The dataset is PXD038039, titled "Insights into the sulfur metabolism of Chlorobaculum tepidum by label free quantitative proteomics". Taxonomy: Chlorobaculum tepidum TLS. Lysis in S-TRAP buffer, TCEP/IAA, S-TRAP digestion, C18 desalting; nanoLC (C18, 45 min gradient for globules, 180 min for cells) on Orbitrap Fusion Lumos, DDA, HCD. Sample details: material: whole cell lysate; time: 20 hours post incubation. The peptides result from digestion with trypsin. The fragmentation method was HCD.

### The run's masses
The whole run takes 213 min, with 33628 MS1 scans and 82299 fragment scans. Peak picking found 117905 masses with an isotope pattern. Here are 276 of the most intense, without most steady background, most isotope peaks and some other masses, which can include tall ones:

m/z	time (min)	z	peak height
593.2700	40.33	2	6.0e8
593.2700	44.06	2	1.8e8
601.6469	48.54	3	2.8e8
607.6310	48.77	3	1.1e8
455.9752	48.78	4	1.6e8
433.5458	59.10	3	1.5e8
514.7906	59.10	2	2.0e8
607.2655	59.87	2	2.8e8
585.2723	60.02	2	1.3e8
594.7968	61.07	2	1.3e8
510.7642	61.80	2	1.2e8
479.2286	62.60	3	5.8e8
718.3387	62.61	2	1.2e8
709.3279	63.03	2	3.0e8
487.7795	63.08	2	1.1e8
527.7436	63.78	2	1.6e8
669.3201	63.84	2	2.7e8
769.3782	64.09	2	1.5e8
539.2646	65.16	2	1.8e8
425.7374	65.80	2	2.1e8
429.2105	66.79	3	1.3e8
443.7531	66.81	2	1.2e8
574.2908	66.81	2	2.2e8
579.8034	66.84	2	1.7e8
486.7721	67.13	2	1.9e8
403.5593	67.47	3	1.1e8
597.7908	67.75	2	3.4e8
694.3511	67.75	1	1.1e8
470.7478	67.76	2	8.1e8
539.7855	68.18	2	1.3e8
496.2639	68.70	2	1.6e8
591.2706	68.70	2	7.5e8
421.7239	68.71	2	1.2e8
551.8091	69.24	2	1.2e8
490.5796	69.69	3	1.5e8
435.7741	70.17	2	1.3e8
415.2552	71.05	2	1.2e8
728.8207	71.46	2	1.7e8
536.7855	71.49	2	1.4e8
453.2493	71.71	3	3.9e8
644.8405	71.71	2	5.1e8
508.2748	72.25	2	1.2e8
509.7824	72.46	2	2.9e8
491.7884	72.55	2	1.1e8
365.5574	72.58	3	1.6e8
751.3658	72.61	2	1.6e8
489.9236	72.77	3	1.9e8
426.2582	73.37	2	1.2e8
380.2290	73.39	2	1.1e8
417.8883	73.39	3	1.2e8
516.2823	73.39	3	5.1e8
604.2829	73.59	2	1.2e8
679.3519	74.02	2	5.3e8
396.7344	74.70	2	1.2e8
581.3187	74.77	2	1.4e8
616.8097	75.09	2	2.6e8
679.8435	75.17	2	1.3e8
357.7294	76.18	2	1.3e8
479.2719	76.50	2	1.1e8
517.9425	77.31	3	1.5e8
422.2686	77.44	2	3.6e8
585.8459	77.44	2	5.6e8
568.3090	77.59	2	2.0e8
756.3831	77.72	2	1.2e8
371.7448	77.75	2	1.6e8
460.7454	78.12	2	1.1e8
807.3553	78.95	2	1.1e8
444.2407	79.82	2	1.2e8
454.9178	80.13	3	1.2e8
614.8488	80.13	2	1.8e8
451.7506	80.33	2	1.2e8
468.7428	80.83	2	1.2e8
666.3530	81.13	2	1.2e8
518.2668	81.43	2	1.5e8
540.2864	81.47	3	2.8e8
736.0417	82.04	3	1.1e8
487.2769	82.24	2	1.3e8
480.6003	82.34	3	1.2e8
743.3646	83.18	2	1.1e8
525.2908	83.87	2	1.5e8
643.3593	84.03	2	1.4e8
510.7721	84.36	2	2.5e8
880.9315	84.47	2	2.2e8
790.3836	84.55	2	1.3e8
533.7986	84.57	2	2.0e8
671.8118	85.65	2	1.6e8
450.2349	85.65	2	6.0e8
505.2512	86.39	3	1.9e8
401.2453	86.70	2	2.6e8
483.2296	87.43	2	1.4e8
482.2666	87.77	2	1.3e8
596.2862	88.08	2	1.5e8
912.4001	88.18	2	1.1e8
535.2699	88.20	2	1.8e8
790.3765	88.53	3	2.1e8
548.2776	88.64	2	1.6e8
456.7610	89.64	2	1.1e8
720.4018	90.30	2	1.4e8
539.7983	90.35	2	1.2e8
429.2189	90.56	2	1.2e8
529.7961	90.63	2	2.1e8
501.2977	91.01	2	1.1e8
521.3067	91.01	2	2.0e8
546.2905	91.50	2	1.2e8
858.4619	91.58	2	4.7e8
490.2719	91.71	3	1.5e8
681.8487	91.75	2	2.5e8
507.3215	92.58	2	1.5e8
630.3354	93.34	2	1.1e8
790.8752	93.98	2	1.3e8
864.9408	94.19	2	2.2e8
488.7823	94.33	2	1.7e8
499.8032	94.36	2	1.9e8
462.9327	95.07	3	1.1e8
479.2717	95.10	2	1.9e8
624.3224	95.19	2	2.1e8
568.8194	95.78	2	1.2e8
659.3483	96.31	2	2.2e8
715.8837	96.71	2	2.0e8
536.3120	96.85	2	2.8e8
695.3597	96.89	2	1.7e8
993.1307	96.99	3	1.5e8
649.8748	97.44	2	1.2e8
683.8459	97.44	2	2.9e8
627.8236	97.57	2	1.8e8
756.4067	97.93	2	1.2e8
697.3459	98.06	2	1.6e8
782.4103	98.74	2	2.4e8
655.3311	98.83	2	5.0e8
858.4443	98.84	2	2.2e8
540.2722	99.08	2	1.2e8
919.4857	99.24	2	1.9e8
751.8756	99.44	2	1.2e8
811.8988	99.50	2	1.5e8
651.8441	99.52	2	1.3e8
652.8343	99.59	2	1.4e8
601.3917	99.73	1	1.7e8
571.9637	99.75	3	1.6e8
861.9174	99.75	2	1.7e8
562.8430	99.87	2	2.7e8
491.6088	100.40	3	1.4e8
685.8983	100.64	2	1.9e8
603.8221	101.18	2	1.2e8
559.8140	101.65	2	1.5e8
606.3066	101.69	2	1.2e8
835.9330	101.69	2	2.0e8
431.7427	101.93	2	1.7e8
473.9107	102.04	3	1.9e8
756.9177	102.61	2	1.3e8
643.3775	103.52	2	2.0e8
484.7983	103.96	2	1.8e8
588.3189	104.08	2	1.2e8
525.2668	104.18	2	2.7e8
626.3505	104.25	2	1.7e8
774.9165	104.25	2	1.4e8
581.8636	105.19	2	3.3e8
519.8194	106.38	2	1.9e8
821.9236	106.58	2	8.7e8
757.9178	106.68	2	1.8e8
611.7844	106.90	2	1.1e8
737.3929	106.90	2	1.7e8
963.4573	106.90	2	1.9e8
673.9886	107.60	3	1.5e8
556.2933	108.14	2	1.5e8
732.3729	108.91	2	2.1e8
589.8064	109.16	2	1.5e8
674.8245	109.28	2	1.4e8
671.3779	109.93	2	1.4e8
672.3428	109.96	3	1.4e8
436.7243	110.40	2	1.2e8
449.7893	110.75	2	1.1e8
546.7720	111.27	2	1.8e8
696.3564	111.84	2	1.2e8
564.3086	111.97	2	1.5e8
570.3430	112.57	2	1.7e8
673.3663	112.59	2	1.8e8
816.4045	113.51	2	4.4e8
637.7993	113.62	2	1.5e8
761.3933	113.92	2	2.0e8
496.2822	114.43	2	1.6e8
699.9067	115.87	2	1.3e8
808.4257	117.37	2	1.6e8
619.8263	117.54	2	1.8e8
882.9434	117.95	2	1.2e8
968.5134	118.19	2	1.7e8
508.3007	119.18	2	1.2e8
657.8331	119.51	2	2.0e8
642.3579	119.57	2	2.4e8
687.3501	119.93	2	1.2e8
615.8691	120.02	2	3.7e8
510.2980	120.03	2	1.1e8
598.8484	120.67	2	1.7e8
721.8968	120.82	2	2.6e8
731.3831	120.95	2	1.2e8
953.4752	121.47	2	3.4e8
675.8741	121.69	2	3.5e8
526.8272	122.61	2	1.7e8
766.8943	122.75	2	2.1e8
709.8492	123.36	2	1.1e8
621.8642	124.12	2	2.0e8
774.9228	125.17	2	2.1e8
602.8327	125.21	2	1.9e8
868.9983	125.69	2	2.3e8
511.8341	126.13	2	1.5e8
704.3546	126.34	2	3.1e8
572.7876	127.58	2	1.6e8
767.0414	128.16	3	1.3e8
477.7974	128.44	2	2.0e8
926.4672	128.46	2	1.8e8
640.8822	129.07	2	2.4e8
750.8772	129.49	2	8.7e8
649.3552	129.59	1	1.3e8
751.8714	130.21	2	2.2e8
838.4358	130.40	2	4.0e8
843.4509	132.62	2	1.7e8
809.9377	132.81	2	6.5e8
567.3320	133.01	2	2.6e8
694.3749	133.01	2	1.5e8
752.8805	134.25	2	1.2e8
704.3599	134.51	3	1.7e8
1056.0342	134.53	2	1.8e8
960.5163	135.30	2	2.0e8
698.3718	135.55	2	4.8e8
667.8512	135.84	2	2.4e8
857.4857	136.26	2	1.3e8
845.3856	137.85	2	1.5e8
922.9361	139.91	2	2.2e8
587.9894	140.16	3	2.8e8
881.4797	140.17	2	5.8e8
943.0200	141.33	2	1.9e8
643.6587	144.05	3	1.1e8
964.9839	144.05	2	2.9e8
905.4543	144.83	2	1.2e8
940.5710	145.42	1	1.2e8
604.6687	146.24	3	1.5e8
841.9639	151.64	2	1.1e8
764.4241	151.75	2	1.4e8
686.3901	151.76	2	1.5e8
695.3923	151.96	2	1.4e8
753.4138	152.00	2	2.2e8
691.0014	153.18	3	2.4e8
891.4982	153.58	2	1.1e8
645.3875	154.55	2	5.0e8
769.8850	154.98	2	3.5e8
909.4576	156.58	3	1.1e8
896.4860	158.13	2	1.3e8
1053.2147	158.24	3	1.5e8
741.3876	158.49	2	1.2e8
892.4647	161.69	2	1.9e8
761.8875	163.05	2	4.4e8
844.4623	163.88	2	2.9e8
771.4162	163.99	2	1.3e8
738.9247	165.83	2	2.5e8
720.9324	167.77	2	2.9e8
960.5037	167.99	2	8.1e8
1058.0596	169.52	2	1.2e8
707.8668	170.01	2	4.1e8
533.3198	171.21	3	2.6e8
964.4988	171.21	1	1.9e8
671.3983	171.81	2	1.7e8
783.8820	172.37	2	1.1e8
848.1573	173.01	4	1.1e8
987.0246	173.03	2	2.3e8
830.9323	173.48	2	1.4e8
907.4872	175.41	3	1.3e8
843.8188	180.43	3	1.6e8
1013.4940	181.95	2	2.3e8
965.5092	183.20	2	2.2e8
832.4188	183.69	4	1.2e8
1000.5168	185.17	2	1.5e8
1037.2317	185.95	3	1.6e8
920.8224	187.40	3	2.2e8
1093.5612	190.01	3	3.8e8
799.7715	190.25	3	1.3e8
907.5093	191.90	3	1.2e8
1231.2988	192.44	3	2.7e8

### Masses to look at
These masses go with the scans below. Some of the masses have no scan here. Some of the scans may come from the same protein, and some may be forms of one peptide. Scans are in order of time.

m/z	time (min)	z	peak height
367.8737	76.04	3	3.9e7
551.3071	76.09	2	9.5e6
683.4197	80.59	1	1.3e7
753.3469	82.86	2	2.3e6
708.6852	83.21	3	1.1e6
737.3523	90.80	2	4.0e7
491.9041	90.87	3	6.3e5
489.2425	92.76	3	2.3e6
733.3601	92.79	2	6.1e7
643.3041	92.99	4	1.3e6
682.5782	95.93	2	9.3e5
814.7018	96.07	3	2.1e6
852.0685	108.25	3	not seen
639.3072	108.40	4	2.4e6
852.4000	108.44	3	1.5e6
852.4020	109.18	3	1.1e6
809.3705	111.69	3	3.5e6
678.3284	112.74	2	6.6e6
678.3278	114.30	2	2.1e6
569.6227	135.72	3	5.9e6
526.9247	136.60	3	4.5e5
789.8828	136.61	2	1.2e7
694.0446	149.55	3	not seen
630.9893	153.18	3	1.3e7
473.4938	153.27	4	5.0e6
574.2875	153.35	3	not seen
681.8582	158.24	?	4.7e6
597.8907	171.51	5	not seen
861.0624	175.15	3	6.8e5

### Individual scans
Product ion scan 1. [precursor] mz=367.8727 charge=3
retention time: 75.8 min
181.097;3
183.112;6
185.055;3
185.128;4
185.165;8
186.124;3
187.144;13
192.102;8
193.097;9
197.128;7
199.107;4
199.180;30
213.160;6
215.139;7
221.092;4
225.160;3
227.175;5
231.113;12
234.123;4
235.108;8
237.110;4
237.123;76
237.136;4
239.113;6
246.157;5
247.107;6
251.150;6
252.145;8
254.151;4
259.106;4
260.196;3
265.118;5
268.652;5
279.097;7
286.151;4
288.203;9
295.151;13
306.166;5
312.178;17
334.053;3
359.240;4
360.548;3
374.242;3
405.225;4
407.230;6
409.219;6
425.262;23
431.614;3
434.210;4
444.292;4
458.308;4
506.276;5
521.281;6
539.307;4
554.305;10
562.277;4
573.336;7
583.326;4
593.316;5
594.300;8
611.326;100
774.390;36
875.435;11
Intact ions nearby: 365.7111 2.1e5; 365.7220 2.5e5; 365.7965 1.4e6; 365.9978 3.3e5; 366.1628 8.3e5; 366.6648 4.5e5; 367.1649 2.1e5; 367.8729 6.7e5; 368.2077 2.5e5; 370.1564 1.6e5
Assigned peaks:
mz,ion
187.144,internal LT-28
193.097,internal YG-28
197.128,internal LT-18
199.180,a(2)
215.139,internal LT
221.092,internal YG
227.175,b(2)
237.123,internal TY-28
247.107,internal TY-18
251.150,internal LH
265.118,internal TY
268.652,y(4)-18^2
295.151,y(2)-17
306.166,y(5)^2
312.178,y(2)
425.262,y(3)
554.305,y(4)
593.316,y(5)-18
594.300,y(5)-17
611.326,y(5)
774.390,y(6)
875.435,y(7)
Best match: ILTYGELHR (secure, 99%)
Protein: Acetyl-coenzyme A synthetase (acsA, Q8KBY0)

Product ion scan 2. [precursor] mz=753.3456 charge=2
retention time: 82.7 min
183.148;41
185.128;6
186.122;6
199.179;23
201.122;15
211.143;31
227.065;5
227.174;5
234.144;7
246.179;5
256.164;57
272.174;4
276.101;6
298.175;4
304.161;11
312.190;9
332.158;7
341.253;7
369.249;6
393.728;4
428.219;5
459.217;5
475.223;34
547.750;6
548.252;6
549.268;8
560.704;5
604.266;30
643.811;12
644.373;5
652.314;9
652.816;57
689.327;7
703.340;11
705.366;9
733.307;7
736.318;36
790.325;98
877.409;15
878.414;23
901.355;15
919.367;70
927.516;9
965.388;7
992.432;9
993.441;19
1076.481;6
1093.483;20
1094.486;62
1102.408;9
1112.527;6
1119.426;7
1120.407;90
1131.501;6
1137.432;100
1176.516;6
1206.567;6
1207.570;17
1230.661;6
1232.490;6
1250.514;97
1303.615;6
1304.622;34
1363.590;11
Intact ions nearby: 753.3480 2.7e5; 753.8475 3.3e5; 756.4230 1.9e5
Assigned peaks:
mz,ion
185.128,internal AI
199.179,internal II-28
227.174,internal II
256.164,b(3)
304.161,y(2)
332.158,internal IW[+31.9898]
341.253,a(4)
369.249,b(4)
475.223,y(4)
560.704,y(9)-17^2
604.266,y(5)
733.307,y(6)
790.325,y(7)
901.355,y(8)-18
919.367,y(8)
1119.426,y(9)-18
1120.407,y(9)-17
1137.432,y(9)
1232.490,y(10)-18
1250.514,y(10)
1363.590,y(11)
Best match: AAIIW[+31.9898]EGEEGNER (probable, 90%)
Protein: Acetyl-coenzyme A synthetase (acsA, Q8KBY0)

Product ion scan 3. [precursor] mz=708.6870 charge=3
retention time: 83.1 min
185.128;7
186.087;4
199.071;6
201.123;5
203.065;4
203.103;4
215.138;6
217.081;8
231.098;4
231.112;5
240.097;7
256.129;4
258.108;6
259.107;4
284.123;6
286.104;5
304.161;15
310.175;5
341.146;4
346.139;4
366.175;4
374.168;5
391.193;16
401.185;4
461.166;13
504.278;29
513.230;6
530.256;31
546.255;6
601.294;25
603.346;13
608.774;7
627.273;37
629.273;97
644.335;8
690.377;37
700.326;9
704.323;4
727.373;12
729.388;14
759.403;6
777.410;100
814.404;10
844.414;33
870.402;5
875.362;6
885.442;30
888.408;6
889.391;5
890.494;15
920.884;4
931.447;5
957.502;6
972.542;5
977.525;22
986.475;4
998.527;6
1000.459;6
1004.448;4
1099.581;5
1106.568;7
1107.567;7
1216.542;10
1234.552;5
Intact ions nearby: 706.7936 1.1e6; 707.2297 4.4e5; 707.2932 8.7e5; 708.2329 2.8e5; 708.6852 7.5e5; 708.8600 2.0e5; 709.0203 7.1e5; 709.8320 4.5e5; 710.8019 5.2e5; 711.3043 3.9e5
Assigned peaks:
mz,ion
186.087,internal GQ
199.071,internal SE-18
201.123,internal SI
203.103,internal TE-28
217.081,internal SE
231.098,internal TE
240.097,internal EQ-18
258.108,internal EQ
284.123,b(3)-18
304.161,y(2)
374.168,y(3)-17
391.193,y(3)
504.278,y(4)
513.230,b(5)-18
603.346,y(5)
608.774,b(12)-18^2
690.377,y(6)
759.403,y(7)-18
777.410,y(7)
844.414,b(8)
890.494,y(8)
931.447,b(9)
977.525,y(9)
1000.459,b(10)-18
1106.568,y(10)
1107.567,y(10) iso1
1216.542,b(12)-18
1234.552,b(12)
Best match: ATEQTKGQSSESISSVLSER (secure, 99%)
Protein: Acetyl-coenzyme A synthetase (acsA, Q8KBY0)

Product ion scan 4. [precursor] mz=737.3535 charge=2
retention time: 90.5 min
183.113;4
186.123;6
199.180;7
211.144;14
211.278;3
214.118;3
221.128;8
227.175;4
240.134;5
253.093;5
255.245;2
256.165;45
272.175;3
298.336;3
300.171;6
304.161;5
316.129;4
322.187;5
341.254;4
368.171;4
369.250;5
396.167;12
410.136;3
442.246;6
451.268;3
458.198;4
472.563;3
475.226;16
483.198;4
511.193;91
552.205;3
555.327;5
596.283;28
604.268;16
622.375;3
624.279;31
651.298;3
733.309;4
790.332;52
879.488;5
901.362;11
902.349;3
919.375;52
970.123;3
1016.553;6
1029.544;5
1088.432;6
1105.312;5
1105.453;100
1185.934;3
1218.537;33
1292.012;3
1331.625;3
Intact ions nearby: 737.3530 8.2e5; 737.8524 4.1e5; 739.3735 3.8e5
Against scan 2, this peptide measures about 31.98 Da lighter. Recurring here: that scan's b(3), b(4), y(2), y(4), y(5), y(6), y(7) and y(8). Moved by the same mass: scan 2's y(9) to 1105.453, y(10) to 1218.537, y(11) to 1331.625.
Assigned peaks:
mz,ion
199.180,internal II-28
227.175,internal II
256.165,b(3)
272.175,internal IW-28
300.171,internal IW
304.161,y(2)
316.129,internal WE
341.254,a(4)
369.250,b(4)
458.198,y(4)-17
475.226,y(4)
555.327,b(5)
604.268,y(5)
733.309,y(6)
790.332,y(7)
901.362,y(8)-18
902.349,y(8)-17
919.375,y(8)
1088.432,y(9)-17
1105.453,y(9)
1218.537,y(10)
1331.625,y(11)
Best match: AAIIWEGEEGNER (secure, 99%)
Protein: Acetyl-coenzyme A synthetase (acsA, Q8KBY0)

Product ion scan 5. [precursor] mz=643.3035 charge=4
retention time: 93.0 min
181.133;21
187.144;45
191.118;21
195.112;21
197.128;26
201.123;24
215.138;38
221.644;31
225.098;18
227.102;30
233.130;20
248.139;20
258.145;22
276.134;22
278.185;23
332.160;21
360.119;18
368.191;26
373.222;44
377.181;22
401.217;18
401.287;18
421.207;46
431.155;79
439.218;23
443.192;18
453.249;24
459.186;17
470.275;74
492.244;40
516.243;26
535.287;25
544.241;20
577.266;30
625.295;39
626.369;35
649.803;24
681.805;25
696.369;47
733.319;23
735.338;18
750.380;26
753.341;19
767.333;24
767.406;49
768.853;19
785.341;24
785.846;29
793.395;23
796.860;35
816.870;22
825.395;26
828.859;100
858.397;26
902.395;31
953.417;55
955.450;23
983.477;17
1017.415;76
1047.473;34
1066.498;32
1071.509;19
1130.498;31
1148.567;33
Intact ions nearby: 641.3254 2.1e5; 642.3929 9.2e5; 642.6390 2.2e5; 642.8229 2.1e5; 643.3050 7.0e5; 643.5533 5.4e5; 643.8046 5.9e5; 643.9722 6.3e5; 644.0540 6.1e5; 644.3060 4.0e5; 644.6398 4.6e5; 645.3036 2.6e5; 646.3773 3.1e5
Assigned peaks:
mz,ion
258.145,y(2)-18
373.222,b(3)
421.207,y(3)-18
439.218,y(3)
453.249,b(4)-17
470.275,b(4)
492.244,internal PPPEA
696.369,b(6)
733.319,y(19)^3
750.380,b(7)-17
753.341,y(13)-64^2
767.406,b(7)
785.341,y(13)^2
785.846,y(13)^2 iso1
796.860,y(14)-64^2
828.859,y(14)^2
902.395,y(15)^2
953.417,y(8)-64
1017.415,y(8)
1066.498,y(9)-64
1071.509,b(10)-17
1130.498,y(9)
Best match: KFPPPEAFSSQSHISSM[+15.9949]EQYEK (probable, 90%)
Protein: Acetyl-coenzyme A synthetase (acsA, Q8KBY0)

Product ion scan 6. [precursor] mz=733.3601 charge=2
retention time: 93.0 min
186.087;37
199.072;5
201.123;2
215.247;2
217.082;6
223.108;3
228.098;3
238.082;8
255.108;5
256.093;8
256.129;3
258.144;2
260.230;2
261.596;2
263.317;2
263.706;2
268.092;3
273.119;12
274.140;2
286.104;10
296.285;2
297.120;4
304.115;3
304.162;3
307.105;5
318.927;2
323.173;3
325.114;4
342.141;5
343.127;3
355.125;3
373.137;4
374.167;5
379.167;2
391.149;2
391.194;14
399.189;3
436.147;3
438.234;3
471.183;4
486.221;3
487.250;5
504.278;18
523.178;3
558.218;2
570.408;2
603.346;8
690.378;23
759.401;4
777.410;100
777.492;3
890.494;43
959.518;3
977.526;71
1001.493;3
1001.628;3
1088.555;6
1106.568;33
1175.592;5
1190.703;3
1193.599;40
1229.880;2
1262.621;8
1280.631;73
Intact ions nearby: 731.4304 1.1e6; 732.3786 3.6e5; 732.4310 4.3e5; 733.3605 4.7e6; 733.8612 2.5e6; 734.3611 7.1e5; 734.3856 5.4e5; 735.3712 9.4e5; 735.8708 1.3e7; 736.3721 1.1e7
Relative to scan 3, this peptide measures about 658.33 Da lighter. The peaks in common include that scan's y(3), y(4), y(5), y(6), y(7), y(8), y(9) and y(10). Moved by the same mass: that scan's b(9) to 273.119 (b(3) here).
Assigned peaks:
mz,ion
186.087,b(2)
199.072,internal SE-18
201.123,internal SI
217.082,internal SE
255.108,b(3)-18
256.093,b(3)-17
256.129,internal SSV-18
273.119,b(3)
274.140,internal SSV
286.104,internal SSE-18
304.115,internal SSE
304.162,y(2)
342.141,b(4)-18
343.127,b(4)-17
374.167,y(3)-17
391.149,internal SSES
391.194,y(3)
471.183,b(5)-18
487.250,y(4)-17
504.278,y(4)
558.218,b(6)-18
603.346,y(5)
690.378,y(6)
759.401,y(7)-18
777.410,y(7)
890.494,y(8)
959.518,y(9)-18
977.526,y(9)
1088.555,y(10)-18
1106.568,y(10)
1175.592,y(11)-18
1193.599,y(11)
1262.621,y(12)-18
1280.631,y(12)
Best match: GQSSESISSVLSER (secure, 99%)
Protein: Acetyl-coenzyme A synthetase (acsA, Q8KBY0)

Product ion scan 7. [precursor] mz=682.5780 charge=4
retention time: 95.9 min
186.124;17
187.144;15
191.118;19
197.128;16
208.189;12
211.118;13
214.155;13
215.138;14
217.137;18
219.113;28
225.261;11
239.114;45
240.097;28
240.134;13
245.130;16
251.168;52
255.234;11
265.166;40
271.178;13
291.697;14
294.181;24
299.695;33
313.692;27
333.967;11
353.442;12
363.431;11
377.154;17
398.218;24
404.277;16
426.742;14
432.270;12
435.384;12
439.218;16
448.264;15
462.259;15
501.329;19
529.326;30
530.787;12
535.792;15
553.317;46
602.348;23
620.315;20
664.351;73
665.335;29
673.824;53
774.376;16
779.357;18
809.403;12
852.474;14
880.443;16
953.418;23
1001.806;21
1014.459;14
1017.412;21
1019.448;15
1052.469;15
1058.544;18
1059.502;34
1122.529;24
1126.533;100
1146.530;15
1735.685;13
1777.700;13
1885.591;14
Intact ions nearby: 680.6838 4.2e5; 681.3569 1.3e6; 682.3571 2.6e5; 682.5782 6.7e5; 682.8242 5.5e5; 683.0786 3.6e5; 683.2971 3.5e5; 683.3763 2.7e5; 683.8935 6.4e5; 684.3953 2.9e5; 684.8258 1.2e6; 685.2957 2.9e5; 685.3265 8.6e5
Assigned peaks:
mz,ion
265.166,b(4)^2
313.692,b(5)^2
404.277,a(3)
426.742,b(7)^2
432.270,b(3)
439.218,y(3)
462.259,b(8)^2
501.329,a(4)
529.326,b(4)
535.792,b(9)^2
779.357,y(6)-64
852.474,b(7)
953.418,y(8)-64
1017.412,y(8)
Best match: RKFPPPEAFSSQSHISSM[+15.9949]EQYEK selected as M+1 (probable, 90%)
Protein: Acetyl-coenzyme A synthetase (acsA, Q8KBY0)

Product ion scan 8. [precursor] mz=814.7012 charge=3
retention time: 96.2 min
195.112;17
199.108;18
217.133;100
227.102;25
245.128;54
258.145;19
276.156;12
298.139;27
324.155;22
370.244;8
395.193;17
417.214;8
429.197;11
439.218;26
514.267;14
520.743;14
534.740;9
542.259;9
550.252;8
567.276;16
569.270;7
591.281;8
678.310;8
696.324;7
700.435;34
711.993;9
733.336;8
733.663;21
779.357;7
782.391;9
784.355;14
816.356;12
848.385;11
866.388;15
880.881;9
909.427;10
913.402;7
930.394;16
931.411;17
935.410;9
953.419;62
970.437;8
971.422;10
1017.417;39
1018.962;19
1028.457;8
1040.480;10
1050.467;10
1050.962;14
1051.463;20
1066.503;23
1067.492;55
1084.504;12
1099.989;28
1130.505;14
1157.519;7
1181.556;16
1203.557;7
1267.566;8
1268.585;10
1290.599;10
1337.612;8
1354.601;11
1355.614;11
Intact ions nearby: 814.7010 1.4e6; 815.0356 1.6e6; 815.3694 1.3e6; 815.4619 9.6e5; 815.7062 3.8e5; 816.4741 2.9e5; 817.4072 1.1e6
Against scan 5, the neutral mass is about 128.10 Da lighter. Shared peaks include scan 5's y(3), y(8) and y(9).
Assigned peaks:
mz,ion
217.133,a(2)
245.128,b(2)
258.145,y(2)-18
276.156,y(2)
298.139,internal PEA
324.155,internal PPE
395.193,internal PPEA
439.218,y(3)
542.259,internal PPEAF
550.252,y(4)-17
567.276,y(4)
678.310,y(5)-18
696.324,y(5)
779.357,y(6)-64
866.388,y(7)-64
930.394,y(7)
953.419,y(8)-64
1017.417,y(8)
1018.962,y(18)-64^2
1050.962,y(18)^2
1051.463,y(18)^2 iso1
1066.503,y(9)-64
1130.505,y(9)
1157.519,b(11)-18
1267.566,y(10)
1290.599,y(11)-64
1354.601,y(11)
1355.614,y(11) iso1
Best match: FPPPEAFSSQSHISSM[+15.9949]EQYEK (secure, 99%)
Protein: Acetyl-coenzyme A synthetase (acsA, Q8KBY0)

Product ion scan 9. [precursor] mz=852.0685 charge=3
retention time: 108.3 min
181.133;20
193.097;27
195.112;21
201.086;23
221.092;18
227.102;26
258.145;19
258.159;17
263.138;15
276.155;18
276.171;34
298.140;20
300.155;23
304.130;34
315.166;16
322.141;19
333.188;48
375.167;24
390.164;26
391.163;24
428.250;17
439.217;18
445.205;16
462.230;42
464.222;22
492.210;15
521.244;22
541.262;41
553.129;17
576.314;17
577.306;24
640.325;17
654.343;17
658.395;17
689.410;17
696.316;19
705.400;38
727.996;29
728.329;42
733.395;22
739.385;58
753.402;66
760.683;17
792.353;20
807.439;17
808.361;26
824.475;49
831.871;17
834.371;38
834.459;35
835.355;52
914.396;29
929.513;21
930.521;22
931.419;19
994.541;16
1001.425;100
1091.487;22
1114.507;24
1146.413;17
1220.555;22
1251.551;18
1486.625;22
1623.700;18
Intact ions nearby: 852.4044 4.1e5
Compared with scan 5, this peptide measures about 16.00 Da lighter. Shared peaks include that scan's y(3). Shifted by that mass, divided by the ion's charge: that scan's y(8) to 1001.425, y(9) to 1114.507, y(19)^3 to 727.996.
Assigned peaks:
mz,ion
258.145,y(2)-18
258.159,b(2)-18
276.155,y(2)
276.171,b(2)
298.140,internal PEA
304.130,internal FSS-18
322.141,internal FSS
390.164,internal SSQS
439.217,y(3)
445.205,internal PEAF
492.210,y(8)-18^2
696.316,y(5)
727.996,y(19)^3
728.329,y(19)^3 iso1
914.396,y(7)
1001.425,y(8)
1091.487,y(19)^2
1114.507,y(9)
1251.551,y(10)
1623.700,y(14)-17
Best match: KFPPPEAFSSQSHISSMEQYEK (probable, 90%)
Protein: Acetyl-coenzyme A synthetase (acsA, Q8KBY0)

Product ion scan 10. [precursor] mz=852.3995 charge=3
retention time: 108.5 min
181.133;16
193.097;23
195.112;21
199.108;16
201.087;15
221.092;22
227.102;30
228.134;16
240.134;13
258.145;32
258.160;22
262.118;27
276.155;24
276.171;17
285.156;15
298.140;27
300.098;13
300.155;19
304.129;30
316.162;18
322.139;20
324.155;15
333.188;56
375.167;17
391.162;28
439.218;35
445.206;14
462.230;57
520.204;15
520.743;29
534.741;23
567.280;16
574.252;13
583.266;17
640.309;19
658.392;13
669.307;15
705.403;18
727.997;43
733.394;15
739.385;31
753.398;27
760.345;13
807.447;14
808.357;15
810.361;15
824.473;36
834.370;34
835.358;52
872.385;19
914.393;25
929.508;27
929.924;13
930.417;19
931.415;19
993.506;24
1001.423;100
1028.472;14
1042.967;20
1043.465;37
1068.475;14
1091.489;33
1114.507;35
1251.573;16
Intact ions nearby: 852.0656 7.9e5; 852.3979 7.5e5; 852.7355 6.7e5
Assigned peaks:
mz,ion
258.145,y(2)-18
258.160,b(2)-18
276.155,y(2)
276.171,b(2)
298.140,internal PEA
304.129,internal FSS-18
322.139,internal FSS
324.155,internal PPE
439.218,y(3)
445.206,internal PEAF
567.280,y(4)
727.997,y(19)^3
760.345,y(20)^3
914.393,y(7)
929.924,y(16)^2
1001.423,y(8)
1042.967,y(18)^2
1043.465,y(18)^2 iso1
1091.489,y(19)^2
1114.507,y(9)
1251.573,y(10)
Best match: KFPPPEAFSSQSHISSMEQYEK selected as M+1 (probable, 85%)
Protein: Acetyl-coenzyme A synthetase (acsA, Q8KBY0)

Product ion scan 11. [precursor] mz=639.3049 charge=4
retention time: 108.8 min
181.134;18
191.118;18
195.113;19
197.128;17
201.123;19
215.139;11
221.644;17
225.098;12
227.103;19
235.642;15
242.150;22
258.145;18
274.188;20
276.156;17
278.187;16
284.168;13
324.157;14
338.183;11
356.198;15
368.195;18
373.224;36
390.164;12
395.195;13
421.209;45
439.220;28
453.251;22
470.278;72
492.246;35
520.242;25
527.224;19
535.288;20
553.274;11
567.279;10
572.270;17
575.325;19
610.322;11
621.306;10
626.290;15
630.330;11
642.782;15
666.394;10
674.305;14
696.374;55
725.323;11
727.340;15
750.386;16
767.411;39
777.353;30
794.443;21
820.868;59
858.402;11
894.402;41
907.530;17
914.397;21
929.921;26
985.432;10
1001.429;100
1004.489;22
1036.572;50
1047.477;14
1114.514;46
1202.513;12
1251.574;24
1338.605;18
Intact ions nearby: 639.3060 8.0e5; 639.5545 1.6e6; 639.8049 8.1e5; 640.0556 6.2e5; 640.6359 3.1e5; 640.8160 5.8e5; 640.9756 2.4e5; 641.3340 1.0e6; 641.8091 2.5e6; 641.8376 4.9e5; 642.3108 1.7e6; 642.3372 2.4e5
The same neutral mass as scan 9, at another charge. Recurring here: that scan's y(2), y(3), y(7), y(8), y(9) and y(10).
Assigned peaks:
mz,ion
195.113,internal PP
201.123,internal IS
225.098,internal SH
227.103,internal PE
235.642,b(4)^2
258.145,y(2)-18
276.156,y(2)
284.168,b(5)^2
324.157,internal PPE
338.183,internal SHI
356.198,b(3)-17
373.224,b(3)
390.164,internal SSQS
395.195,internal PPEA
421.209,y(3)-18
439.220,y(3)
453.251,b(4)-17
470.278,b(4)
492.246,internal PPPEA
567.279,y(4)
626.290,y(10)^2
696.374,b(6)
725.323,y(12)-17^2
750.386,b(7)-17
767.411,b(7)
777.353,y(13)^2
820.868,y(14)^2
894.402,y(15)^2
914.397,y(7)
929.921,y(16)^2
985.432,y(17)-18^2
1001.429,y(8)
1114.514,y(9)
1251.574,y(10)
1338.605,y(11)
Best match: KFPPPEAFSSQSHISSMEQYEK (secure, 99%)
Protein: Acetyl-coenzyme A synthetase (acsA, Q8KBY0)

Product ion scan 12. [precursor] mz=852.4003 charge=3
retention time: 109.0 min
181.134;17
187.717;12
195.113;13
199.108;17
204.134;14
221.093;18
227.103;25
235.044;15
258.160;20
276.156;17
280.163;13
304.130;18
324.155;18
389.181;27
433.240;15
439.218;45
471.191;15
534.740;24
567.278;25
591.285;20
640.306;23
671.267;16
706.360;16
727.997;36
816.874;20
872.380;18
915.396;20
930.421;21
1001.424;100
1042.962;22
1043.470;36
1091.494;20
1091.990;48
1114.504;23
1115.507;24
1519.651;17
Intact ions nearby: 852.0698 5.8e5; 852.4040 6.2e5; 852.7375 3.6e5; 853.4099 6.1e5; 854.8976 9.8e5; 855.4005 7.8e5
Assigned peaks:
mz,ion
258.160,b(2)-18
276.156,y(2)
324.155,internal PPE
439.218,y(3)
567.278,y(4)
727.997,y(19)^3
1001.424,y(8)
1042.962,y(18)^2
1043.470,y(18)^2 iso1
1091.494,y(19)^2
1091.990,y(19)^2 iso1
1114.504,y(9)
1115.507,y(9) iso1
Best match: KFPPPEAFSSQSHISSMEQYEK selected as M+1 (favoured, 80%) or KFPPPEAFSSQ[+0.9840]SHISSMEQYEK (outside chance, 5%)
Protein: Acetyl-coenzyme A synthetase (acsA, Q8KBY0)

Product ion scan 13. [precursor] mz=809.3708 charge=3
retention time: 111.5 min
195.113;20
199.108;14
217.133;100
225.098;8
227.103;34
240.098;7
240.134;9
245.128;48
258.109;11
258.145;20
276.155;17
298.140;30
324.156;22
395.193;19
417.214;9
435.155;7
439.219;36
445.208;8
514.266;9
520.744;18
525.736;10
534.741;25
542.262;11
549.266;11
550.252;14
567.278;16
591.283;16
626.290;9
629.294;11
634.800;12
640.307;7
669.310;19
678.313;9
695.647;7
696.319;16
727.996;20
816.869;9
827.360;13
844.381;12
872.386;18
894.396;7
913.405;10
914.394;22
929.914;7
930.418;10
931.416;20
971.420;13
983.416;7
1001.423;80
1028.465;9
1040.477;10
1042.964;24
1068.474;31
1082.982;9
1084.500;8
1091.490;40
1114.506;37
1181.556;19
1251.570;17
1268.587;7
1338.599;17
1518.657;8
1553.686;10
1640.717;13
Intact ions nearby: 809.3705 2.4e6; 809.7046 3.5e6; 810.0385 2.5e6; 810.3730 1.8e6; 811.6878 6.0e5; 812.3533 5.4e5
Relative to scan 8, this peptide measures about 15.99 Da lighter. Shared peaks include scan 8's b(2), y(2), y(3), y(4) and y(5). Shifted by that mass: scan 8's y(7) to 914.394, y(8) to 1001.423, y(9) to 1114.506, y(10) to 1251.570, y(11) to 1338.599.
Assigned peaks:
mz,ion
195.113,internal PP
199.108,internal PE-28
217.133,a(2)
225.098,internal SH
227.103,internal PE
240.098,internal EQ-18
245.128,b(2)
258.109,internal EQ
258.145,y(2)-18
276.155,y(2)
298.140,internal PEA
324.156,internal PPE
395.193,internal PPEA
435.155,internal SSME
439.219,y(3)
445.208,internal PEAF
542.262,internal PPEAF
549.266,y(4)-18
550.252,y(4)-17
567.278,y(4)
626.290,y(10)^2
629.294,internal PPEAFS
678.313,y(5)-18
695.647,y(18)^3
696.319,y(5)
727.996,y(19)^3
827.360,y(6)
894.396,y(15)^2
914.394,y(7)
929.914,y(16)^2
930.418,b(17)^2
983.416,y(8)-18
1001.423,y(8)
1042.964,y(18)^2
1082.982,y(19)-17^2
1091.490,y(19)^2
1114.506,y(9)
1251.570,y(10)
1338.599,y(11)
1553.686,y(13)
1640.717,y(14)
Best match: FPPPEAFSSQSHISSMEQYEK (secure, 99%)
Protein: Acetyl-coenzyme A synthetase (acsA, Q8KBY0)

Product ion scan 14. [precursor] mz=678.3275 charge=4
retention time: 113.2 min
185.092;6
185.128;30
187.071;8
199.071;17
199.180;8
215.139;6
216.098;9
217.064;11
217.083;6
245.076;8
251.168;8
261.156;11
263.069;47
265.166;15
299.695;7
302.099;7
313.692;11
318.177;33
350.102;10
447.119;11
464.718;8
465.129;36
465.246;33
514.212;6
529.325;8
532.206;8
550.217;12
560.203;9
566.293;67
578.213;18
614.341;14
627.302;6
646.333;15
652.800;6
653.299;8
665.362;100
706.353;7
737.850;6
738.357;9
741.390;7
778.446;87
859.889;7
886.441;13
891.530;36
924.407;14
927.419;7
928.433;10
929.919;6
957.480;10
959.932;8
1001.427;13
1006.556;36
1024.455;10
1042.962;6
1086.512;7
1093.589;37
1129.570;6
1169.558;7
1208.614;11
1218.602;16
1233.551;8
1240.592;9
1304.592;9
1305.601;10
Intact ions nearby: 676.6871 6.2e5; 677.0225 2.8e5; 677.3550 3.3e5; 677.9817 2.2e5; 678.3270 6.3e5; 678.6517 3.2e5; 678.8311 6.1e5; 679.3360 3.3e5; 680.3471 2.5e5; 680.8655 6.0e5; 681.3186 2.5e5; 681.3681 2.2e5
Against scan 11, this peptide measures about 156.09 Da heavier. The peaks in common include that scan's y(8) and y(16)^2. Moved by the same mass, divided by the ion's charge: scan 11's b(3) to 529.325 (b(4) here), b(4)^2 to 313.692 (b(5)^2 here).
Assigned peaks:
mz,ion
265.166,b(4)^2
313.692,b(5)^2
529.325,b(4)
929.919,y(16)^2
1001.427,y(8)
1042.962,y(18)^2
1233.551,y(10)-18
Best match: RKFPPPEAFSSQSHISSMEQYEK (uncertain, 60%)
Protein: Acetyl-coenzyme A synthetase (acsA, Q8KBY0), if the peptide is right
Probably mixed in: M[+15.9949]DSDLIVTFGGGK, 2+, precursor 678.33. Ions: y(3) 261.156, b(2) 263.069, y(4) 318.177, b(3) 350.102, b(4) 465.129, y(5) 465.246, y(6) 566.293, b(5) 578.213, y(7) 665.362, y(8) 778.446, y(9) 891.530, y(10) 1006.556, y(11) 1093.589, y(12) 1208.614

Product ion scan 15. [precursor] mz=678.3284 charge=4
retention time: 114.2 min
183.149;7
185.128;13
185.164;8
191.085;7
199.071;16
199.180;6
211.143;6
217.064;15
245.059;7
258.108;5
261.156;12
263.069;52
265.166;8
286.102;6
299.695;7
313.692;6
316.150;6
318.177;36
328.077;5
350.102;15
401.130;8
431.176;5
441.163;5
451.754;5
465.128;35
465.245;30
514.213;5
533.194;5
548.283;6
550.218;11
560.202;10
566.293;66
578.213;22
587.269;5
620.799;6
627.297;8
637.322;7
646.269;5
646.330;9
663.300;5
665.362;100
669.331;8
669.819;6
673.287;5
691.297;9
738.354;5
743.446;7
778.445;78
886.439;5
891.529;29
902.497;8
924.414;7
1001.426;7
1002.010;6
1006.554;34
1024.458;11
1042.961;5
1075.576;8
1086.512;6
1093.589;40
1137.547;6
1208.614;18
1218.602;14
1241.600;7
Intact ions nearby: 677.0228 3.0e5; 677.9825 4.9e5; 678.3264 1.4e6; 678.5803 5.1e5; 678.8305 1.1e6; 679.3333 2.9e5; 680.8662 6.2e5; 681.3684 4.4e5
Assigned peaks:
mz,ion
265.166,b(4)^2
313.692,b(5)^2
663.300,y(17)^3
1001.426,y(8)
1042.961,y(18)^2
Best match: RKFPPPEAFSSQSHISSMEQYEK (uncertain, 60%)
Protein: Acetyl-coenzyme A synthetase (acsA, Q8KBY0), if the peptide is right
Probably mixed in: M[+15.9949]DSDLIVTFGGGK, 2+, precursor 678.33. Ions: y(3) 261.156, b(2) 263.069, y(4) 318.177, b(3) 350.102, b(4) 465.128, y(5) 465.245, y(6) 566.293, b(5) 578.213, y(7) 665.362, b(6) 691.297, y(8) 778.445, y(9) 891.529, y(10) 1006.554, y(11) 1093.589, y(12) 1208.614

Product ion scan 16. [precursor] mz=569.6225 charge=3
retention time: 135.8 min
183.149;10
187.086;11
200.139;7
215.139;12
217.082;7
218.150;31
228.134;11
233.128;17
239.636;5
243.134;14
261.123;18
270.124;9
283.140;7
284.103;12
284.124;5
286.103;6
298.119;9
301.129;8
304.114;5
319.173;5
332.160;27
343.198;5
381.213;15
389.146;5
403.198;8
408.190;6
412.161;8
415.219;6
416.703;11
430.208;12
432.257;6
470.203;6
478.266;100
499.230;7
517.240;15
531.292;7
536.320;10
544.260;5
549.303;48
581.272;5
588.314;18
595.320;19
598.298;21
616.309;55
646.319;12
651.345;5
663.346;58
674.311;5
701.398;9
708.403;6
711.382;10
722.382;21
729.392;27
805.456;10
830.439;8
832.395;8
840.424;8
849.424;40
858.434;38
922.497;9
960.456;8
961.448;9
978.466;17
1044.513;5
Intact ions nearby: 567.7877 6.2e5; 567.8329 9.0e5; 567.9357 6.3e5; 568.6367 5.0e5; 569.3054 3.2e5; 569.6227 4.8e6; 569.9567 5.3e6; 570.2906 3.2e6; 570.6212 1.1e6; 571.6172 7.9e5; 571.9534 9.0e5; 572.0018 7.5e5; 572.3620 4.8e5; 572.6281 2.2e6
Assigned peaks:
mz,ion
200.139,y(2)-18
215.139,internal LE-28
218.150,y(2)
233.128,internal PY-28
239.636,y(4)^2
243.134,internal LE
261.123,internal PY
283.140,internal NAP
301.129,internal WN
332.160,internal APY
381.213,y(3)
389.146,internal WDS
403.198,internal APYA
415.219,internal DSVL
416.703,y(7)-17^2
430.208,b(3)
478.266,y(4)
499.230,b(4)-18
517.240,b(4)
549.303,y(5)
588.314,a(5)
598.298,b(5)-18
616.309,b(5)
646.319,y(6)-17
663.346,y(6)
701.398,a(6)
711.382,b(6)-18
729.392,b(6)
830.439,a(7)
832.395,y(7)-17
840.424,b(7)-18
849.424,y(7)
858.434,b(7)
960.456,y(8)-18
961.448,y(8)-17
978.466,y(8)
1044.513,b(8)
Best match: KWDSVLEWNAPYAK (secure, 99%)
Protein: Acetyl-coenzyme A synthetase (acsA, Q8KBY0)

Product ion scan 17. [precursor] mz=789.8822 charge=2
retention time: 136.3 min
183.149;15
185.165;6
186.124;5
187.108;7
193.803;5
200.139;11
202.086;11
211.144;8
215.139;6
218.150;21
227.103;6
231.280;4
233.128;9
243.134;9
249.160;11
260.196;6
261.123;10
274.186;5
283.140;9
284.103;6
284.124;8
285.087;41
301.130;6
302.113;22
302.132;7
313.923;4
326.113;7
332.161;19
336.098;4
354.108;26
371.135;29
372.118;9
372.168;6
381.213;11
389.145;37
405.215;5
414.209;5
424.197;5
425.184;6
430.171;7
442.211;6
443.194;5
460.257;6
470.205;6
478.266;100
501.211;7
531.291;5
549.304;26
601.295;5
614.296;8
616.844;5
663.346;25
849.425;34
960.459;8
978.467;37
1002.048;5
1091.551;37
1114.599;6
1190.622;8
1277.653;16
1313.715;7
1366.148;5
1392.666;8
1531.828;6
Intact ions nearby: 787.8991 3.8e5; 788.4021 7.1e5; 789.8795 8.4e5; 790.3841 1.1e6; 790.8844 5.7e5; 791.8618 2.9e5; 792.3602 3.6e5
Compared with scan 16, the neutral mass is about 128.10 Da lighter. The peaks in common include that scan's y(2), y(3), y(4), y(5), y(6), y(7) and y(8). Moved by the same mass: that scan's b(3) to 302.113 (b(2) here), b(4) to 389.145 (b(3) here), b(6) to 601.295 (b(5) here).
Assigned peaks:
mz,ion
187.108,internal SV
200.139,y(2)-18
215.139,internal LE-28
218.150,y(2)
233.128,internal PY-28
243.134,internal LE
261.123,internal PY
283.140,internal NAP
284.103,b(2)-18
284.124,internal DSV-18
301.130,internal WN
302.113,b(2)
302.132,internal DSV
332.161,internal APY
371.135,b(3)-18
372.168,internal WNA
381.213,y(3)
389.145,b(3)
430.171,internal EWN
460.257,y(4)-18
470.205,b(4)-18
478.266,y(4)
501.211,internal EWNA
549.304,y(5)
601.295,b(5)
663.346,y(6)
849.425,y(7)
960.459,y(8)-18
978.467,y(8)
1091.551,y(9)
1190.622,y(10)
1277.653,y(11)
1392.666,y(12)
Best match: WDSVLEWNAPYAK (secure, 99%)
Protein: Acetyl-coenzyme A synthetase (acsA, Q8KBY0)

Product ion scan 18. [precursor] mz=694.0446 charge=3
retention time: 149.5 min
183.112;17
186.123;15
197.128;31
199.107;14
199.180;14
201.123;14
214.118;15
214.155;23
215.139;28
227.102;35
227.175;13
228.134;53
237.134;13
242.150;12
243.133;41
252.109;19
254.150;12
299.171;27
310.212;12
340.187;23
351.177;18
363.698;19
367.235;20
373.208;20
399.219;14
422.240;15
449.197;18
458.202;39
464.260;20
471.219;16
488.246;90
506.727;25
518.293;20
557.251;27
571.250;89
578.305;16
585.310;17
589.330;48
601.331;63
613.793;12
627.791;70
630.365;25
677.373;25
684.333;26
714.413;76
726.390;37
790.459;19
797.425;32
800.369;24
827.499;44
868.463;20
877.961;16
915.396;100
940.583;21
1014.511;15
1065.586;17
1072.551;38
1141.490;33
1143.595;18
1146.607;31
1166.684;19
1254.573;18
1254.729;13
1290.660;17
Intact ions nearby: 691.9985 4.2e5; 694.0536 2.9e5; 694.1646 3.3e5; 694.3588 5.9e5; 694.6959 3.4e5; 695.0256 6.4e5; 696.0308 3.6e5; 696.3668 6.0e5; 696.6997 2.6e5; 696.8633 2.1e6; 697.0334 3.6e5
Assigned peaks:
mz,ion
228.134,b(3)
351.177,internal VHN
363.698,y(6)^2
399.219,y(7)^2
464.260,b(5)
518.293,y(4)
578.305,b(6)
589.330,y(5)
677.373,b(7)
726.390,y(6)
790.459,b(8)
797.425,y(7)
868.463,y(8)
1065.586,b(11)
1072.551,y(10)
1143.595,y(11)
1290.660,y(12)
Best match: VGAVHNVIFAGFAAHAITER (probable, 90%)
Protein: Acetyl-coenzyme A synthetase (acsA, Q8KBY0)

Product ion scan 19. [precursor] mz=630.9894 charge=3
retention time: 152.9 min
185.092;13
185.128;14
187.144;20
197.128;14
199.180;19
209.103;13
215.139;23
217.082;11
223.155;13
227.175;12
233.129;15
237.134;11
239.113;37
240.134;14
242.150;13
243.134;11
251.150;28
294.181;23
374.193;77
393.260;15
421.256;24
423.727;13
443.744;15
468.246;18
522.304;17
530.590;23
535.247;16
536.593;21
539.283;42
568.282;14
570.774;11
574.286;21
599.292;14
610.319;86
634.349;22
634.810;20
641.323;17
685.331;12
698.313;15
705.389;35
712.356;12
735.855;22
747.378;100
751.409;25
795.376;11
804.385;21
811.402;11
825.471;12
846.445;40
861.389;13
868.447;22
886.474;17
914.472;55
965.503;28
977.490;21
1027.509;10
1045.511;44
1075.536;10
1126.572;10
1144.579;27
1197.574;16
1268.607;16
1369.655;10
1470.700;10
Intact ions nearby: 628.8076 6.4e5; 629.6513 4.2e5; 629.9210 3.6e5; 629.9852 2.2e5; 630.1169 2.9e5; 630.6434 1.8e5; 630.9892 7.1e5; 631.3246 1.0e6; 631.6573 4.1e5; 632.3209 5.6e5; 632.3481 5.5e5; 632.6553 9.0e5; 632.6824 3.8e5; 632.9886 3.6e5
Assigned peaks:
mz,ion
199.180,internal IL-28
209.103,internal HA
223.155,internal LH-28
227.175,internal IL
237.134,internal VH
239.113,internal HT
251.150,internal LH
294.181,y(2)
374.193,y(7)^2
393.260,a(4)
421.256,b(4)
423.727,y(8)^2
468.246,y(4)
522.304,b(5)
536.593,y(15)^3
539.283,y(5)
570.774,y(10)^2
574.286,y(16)^3
599.292,y(11)^2
610.319,y(6)
634.810,y(12)^2
641.323,b(12)^2
685.331,y(13)^2
712.356,b(14)^2
735.855,y(14)^2
747.378,y(7)
751.409,b(8)
795.376,y(15)-18^2
804.385,y(15)^2
846.445,y(8)
886.474,a(9)
914.472,b(9)
977.490,y(9)
1027.509,b(10)-18
1045.511,b(10)
1126.572,b(11)-18
1144.579,b(11)
1197.574,y(11)
1268.607,y(12)
1369.655,y(13)
1470.700,y(14)
Best match: GILHTTAGYMVHAASSFK (secure, 99%)
Protein: Acetyl-coenzyme A synthetase (acsA, Q8KBY0)

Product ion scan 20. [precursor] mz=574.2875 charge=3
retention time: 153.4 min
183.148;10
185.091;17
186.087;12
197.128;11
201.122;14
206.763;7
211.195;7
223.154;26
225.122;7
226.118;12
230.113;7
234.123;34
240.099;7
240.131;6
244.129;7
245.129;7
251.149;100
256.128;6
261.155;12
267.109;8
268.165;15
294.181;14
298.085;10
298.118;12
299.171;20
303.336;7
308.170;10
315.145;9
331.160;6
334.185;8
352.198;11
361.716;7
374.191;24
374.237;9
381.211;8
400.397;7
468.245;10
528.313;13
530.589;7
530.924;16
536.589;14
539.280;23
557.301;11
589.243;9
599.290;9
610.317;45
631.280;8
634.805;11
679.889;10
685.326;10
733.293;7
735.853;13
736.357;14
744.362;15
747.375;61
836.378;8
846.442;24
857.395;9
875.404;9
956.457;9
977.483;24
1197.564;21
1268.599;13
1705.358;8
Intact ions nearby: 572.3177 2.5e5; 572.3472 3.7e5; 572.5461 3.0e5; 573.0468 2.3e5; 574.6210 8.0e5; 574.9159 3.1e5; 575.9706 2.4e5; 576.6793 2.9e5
Relative to scan 19, the neutral mass is about 170.11 Da lighter. Shared peaks include that scan's y(9), y(11), y(11)^2, y(12), y(12)^2, y(13)^2, y(14)^2 and y(15)^3. Moved by the same mass: scan 19's b(4) to 251.149 (b(2) here), b(5) to 352.198 (b(3) here), b(9) to 744.362 (b(7) here), b(10) to 875.404 (b(8) here).
Assigned peaks:
mz,ion
223.154,a(2)
230.113,internal TAG
251.149,b(2)
294.181,y(2)
308.170,internal VHA
331.160,internal TTAG
334.185,b(3)-18
352.198,b(3)
374.191,y(7)^2
381.211,y(3)
468.245,y(4)
536.589,y(15)^3
539.280,y(5)
599.290,y(11)^2
610.317,y(6)
634.805,y(12)^2
685.326,y(13)^2
735.853,y(14)^2
736.357,y(14)^2 iso1
744.362,b(7)
747.375,y(7)
846.442,y(8)
857.395,b(8)-18
875.404,b(8)
956.457,b(9)-18
977.483,y(9)
1197.564,y(11)
1268.599,y(12)
Best match: LHTTAGYMVHAASSFK (secure, 99%)
Protein: Acetyl-coenzyme A synthetase (acsA, Q8KBY0)

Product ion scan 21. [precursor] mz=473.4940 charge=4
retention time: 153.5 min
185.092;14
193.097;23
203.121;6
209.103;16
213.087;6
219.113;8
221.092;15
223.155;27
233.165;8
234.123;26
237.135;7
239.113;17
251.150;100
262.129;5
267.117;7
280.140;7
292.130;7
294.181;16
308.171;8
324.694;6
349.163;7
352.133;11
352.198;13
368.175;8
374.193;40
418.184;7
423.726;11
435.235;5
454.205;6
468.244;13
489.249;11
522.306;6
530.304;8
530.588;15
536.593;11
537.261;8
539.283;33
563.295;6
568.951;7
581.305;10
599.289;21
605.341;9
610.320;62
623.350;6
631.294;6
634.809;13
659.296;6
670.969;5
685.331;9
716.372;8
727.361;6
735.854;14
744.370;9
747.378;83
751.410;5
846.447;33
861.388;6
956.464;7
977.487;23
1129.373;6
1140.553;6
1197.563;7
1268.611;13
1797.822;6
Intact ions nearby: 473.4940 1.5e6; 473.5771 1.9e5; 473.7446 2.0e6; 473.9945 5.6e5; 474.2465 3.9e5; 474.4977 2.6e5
The same neutral mass as scan 19, in a different charge state. Shared peaks include that scan's y(9), y(11), y(11)^2, y(12), y(12)^2, y(13)^2, y(14)^2 and y(15)^3.
Assigned peaks:
mz,ion
193.097,internal GY-28
209.103,internal HA
221.092,internal GY
223.155,internal LH-28
237.135,internal VH
239.113,internal HT
251.150,internal LH
280.140,internal HAA
292.130,internal AGY
294.181,y(2)
308.171,internal VHA
352.133,internal GYM
352.198,internal LHT
368.175,internal MVH
374.193,y(7)^2
423.726,y(8)^2
468.244,y(4)
489.249,y(9)^2
522.306,b(5)
536.593,y(15)^3
539.283,y(5)
599.289,y(11)^2
605.341,b(6)-18
610.320,y(6)
623.350,b(6)
634.809,y(12)^2
685.331,y(13)^2
735.854,y(14)^2
747.378,y(7)
751.410,b(8)
846.447,y(8)
977.487,y(9)
1140.553,y(10)
1197.563,y(11)
1268.611,y(12)
Best match: GILHTTAGYMVHAASSFK (secure, 99%)
Protein: Acetyl-coenzyme A synthetase (acsA, Q8KBY0)

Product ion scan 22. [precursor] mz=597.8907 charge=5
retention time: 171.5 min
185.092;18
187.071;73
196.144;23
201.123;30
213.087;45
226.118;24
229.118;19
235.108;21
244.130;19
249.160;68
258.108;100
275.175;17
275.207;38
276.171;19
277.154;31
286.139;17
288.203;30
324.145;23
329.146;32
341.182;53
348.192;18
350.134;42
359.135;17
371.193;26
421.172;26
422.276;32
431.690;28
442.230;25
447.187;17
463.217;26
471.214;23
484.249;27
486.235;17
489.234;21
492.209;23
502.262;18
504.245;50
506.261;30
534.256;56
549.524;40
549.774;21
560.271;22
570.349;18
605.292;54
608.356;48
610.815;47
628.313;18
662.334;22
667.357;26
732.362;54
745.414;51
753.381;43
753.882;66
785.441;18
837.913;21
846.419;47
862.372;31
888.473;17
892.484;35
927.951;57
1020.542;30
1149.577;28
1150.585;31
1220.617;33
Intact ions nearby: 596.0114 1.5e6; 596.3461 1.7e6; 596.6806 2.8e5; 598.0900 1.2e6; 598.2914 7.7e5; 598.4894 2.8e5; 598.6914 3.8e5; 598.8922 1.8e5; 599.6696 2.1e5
Assigned peaks:
mz,ion
185.092,internal DP-28
187.071,internal AD
201.123,internal DL-28
213.087,internal DP
229.118,internal DL
235.108,internal YA
244.130,internal DK
249.160,a(2)
258.108,internal EQ
275.207,y(2)
276.171,internal FK
277.154,b(2)
286.139,internal GDL
324.145,internal HW
329.146,internal AEQ
341.182,internal PDK
348.192,b(3)
350.134,internal YAD
359.135,internal WGD
421.172,internal YADA
422.276,y(3)
442.230,internal LAEQ
463.217,b(4)
471.214,internal FHW
502.262,y(7)-17^2
504.245,internal PDKY
506.261,a(5)
534.256,b(5)
605.292,b(6)
608.356,y(4)
610.815,y(9)^2
667.357,y(10)^2
732.362,y(17)^3
745.414,y(5)
753.381,y(12)^2
753.882,y(12)^2 iso1
837.913,y(13)-17^2
846.419,y(13)^2
892.484,y(6)
927.951,y(14)^2
1020.542,y(7)
1149.577,y(8)
1150.585,y(8) iso1
1220.617,y(9)
Best match: LYADAAADPDKYWGDLAEQFHWFKK (secure, 99%)
Protein: Acetyl-coenzyme A synthetase (acsA, Q8KBY0)

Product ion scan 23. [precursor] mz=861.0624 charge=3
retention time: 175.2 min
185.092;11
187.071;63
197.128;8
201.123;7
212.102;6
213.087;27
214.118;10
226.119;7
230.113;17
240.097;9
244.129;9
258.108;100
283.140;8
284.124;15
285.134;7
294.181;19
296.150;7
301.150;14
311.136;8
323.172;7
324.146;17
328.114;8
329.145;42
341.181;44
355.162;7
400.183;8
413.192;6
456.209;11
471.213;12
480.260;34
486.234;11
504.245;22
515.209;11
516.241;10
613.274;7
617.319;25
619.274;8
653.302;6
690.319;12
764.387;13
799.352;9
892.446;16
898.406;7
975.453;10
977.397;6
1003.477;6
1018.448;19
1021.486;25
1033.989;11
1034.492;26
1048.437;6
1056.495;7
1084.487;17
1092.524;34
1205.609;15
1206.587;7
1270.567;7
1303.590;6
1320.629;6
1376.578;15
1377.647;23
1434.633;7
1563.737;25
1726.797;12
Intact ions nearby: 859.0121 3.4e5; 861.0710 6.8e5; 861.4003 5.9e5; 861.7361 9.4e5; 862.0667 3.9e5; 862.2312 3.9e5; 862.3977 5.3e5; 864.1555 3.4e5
Assigned peaks:
mz,ion
185.092,internal DP-28
187.071,b(2)
213.087,internal DP
214.118,internal AAA
230.113,a(3)
240.097,b(3)-18
244.129,internal DK
258.108,b(3)
284.124,internal ADP
285.134,internal FH
294.181,y(2)
296.150,internal HW-28
301.150,a(4)
311.136,b(4)-18
324.146,internal HW
328.114,internal DPD
329.145,b(4)
341.181,internal PDK
355.162,internal AADP
400.183,b(5)
413.192,internal QFH
456.209,internal DPDK
471.213,internal FHW
480.260,y(3)
504.245,internal PDKY
515.209,b(6)
617.319,y(4)
764.387,y(5)
892.446,y(6)
1003.477,y(7)-18
1018.448,b(10)
1021.486,y(7)
1033.989,y(16)^2
1034.492,y(16)^2 iso1
1092.524,y(8)
1205.609,y(9)
1320.629,y(10)
1376.578,b(13)
1377.647,y(11)
1563.737,y(12)
1726.797,y(13)
Best match: ADAAADPDKYWGDLAEQFHWFK (secure, 99%)
Protein: Acetyl-coenzyme A synthetase (acsA, Q8KBY0)

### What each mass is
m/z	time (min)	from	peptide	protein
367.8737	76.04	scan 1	ILTYGELHR	acsA
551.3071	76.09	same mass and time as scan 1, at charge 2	ILTYGELHR	acsA
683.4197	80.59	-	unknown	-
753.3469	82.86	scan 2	AAIIW[+31.9898]EGEEGNER	acsA
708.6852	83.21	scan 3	ATEQTKGQSSESISSVLSER	acsA
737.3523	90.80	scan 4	AAIIWEGEEGNER	acsA
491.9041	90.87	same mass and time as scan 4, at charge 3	AAIIWEGEEGNER	acsA
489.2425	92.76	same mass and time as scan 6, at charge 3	GQSSESISSVLSER	acsA
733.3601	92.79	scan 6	GQSSESISSVLSER	acsA
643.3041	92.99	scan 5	KFPPPEAFSSQSHISSM[+15.9949]EQYEK	acsA
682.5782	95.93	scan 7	RKFPPPEAFSSQSHISSM[+15.9949]EQYEK selected as M+1	acsA
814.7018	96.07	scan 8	FPPPEAFSSQSHISSM[+15.9949]EQYEK	acsA
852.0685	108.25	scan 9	KFPPPEAFSSQSHISSMEQYEK	acsA
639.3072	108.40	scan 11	KFPPPEAFSSQSHISSMEQYEK	acsA
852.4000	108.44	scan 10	KFPPPEAFSSQSHISSMEQYEK selected as M+1	acsA
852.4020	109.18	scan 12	KFPPPEAFSSQSHISSMEQYEK selected as M+1 (uncertain)	acsA
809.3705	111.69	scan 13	FPPPEAFSSQSHISSMEQYEK	acsA
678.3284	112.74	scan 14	RKFPPPEAFSSQSHISSMEQYEK (uncertain)	acsA, if the peptide is right
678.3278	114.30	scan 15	RKFPPPEAFSSQSHISSMEQYEK (uncertain)	acsA, if the peptide is right
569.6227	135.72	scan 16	KWDSVLEWNAPYAK	acsA
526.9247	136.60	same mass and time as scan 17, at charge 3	WDSVLEWNAPYAK	acsA
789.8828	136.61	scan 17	WDSVLEWNAPYAK	acsA
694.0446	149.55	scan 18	VGAVHNVIFAGFAAHAITER	acsA
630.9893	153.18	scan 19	GILHTTAGYMVHAASSFK	acsA
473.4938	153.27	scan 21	GILHTTAGYMVHAASSFK	acsA
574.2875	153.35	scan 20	LHTTAGYMVHAASSFK	acsA
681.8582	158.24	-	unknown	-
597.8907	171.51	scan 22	LYADAAADPDKYWGDLAEQFHWFKK	acsA
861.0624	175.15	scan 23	ADAAADPDKYWGDLAEQFHWFK	acsA

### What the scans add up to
- Scans 1, 2, 3, 4, 5, 6, 7, 8, 9, 10, 11, 12, 13, 16, 17, 18, 19, 20, 21, 22 and 23: 14 peptides of Acetyl-coenzyme A synthetase (acsA, Q8KBY0). These scans cover residues 2-82, 108-129, 169-188 and 285-302 of its 659 residues. Scans 14 and 15 may belong here too.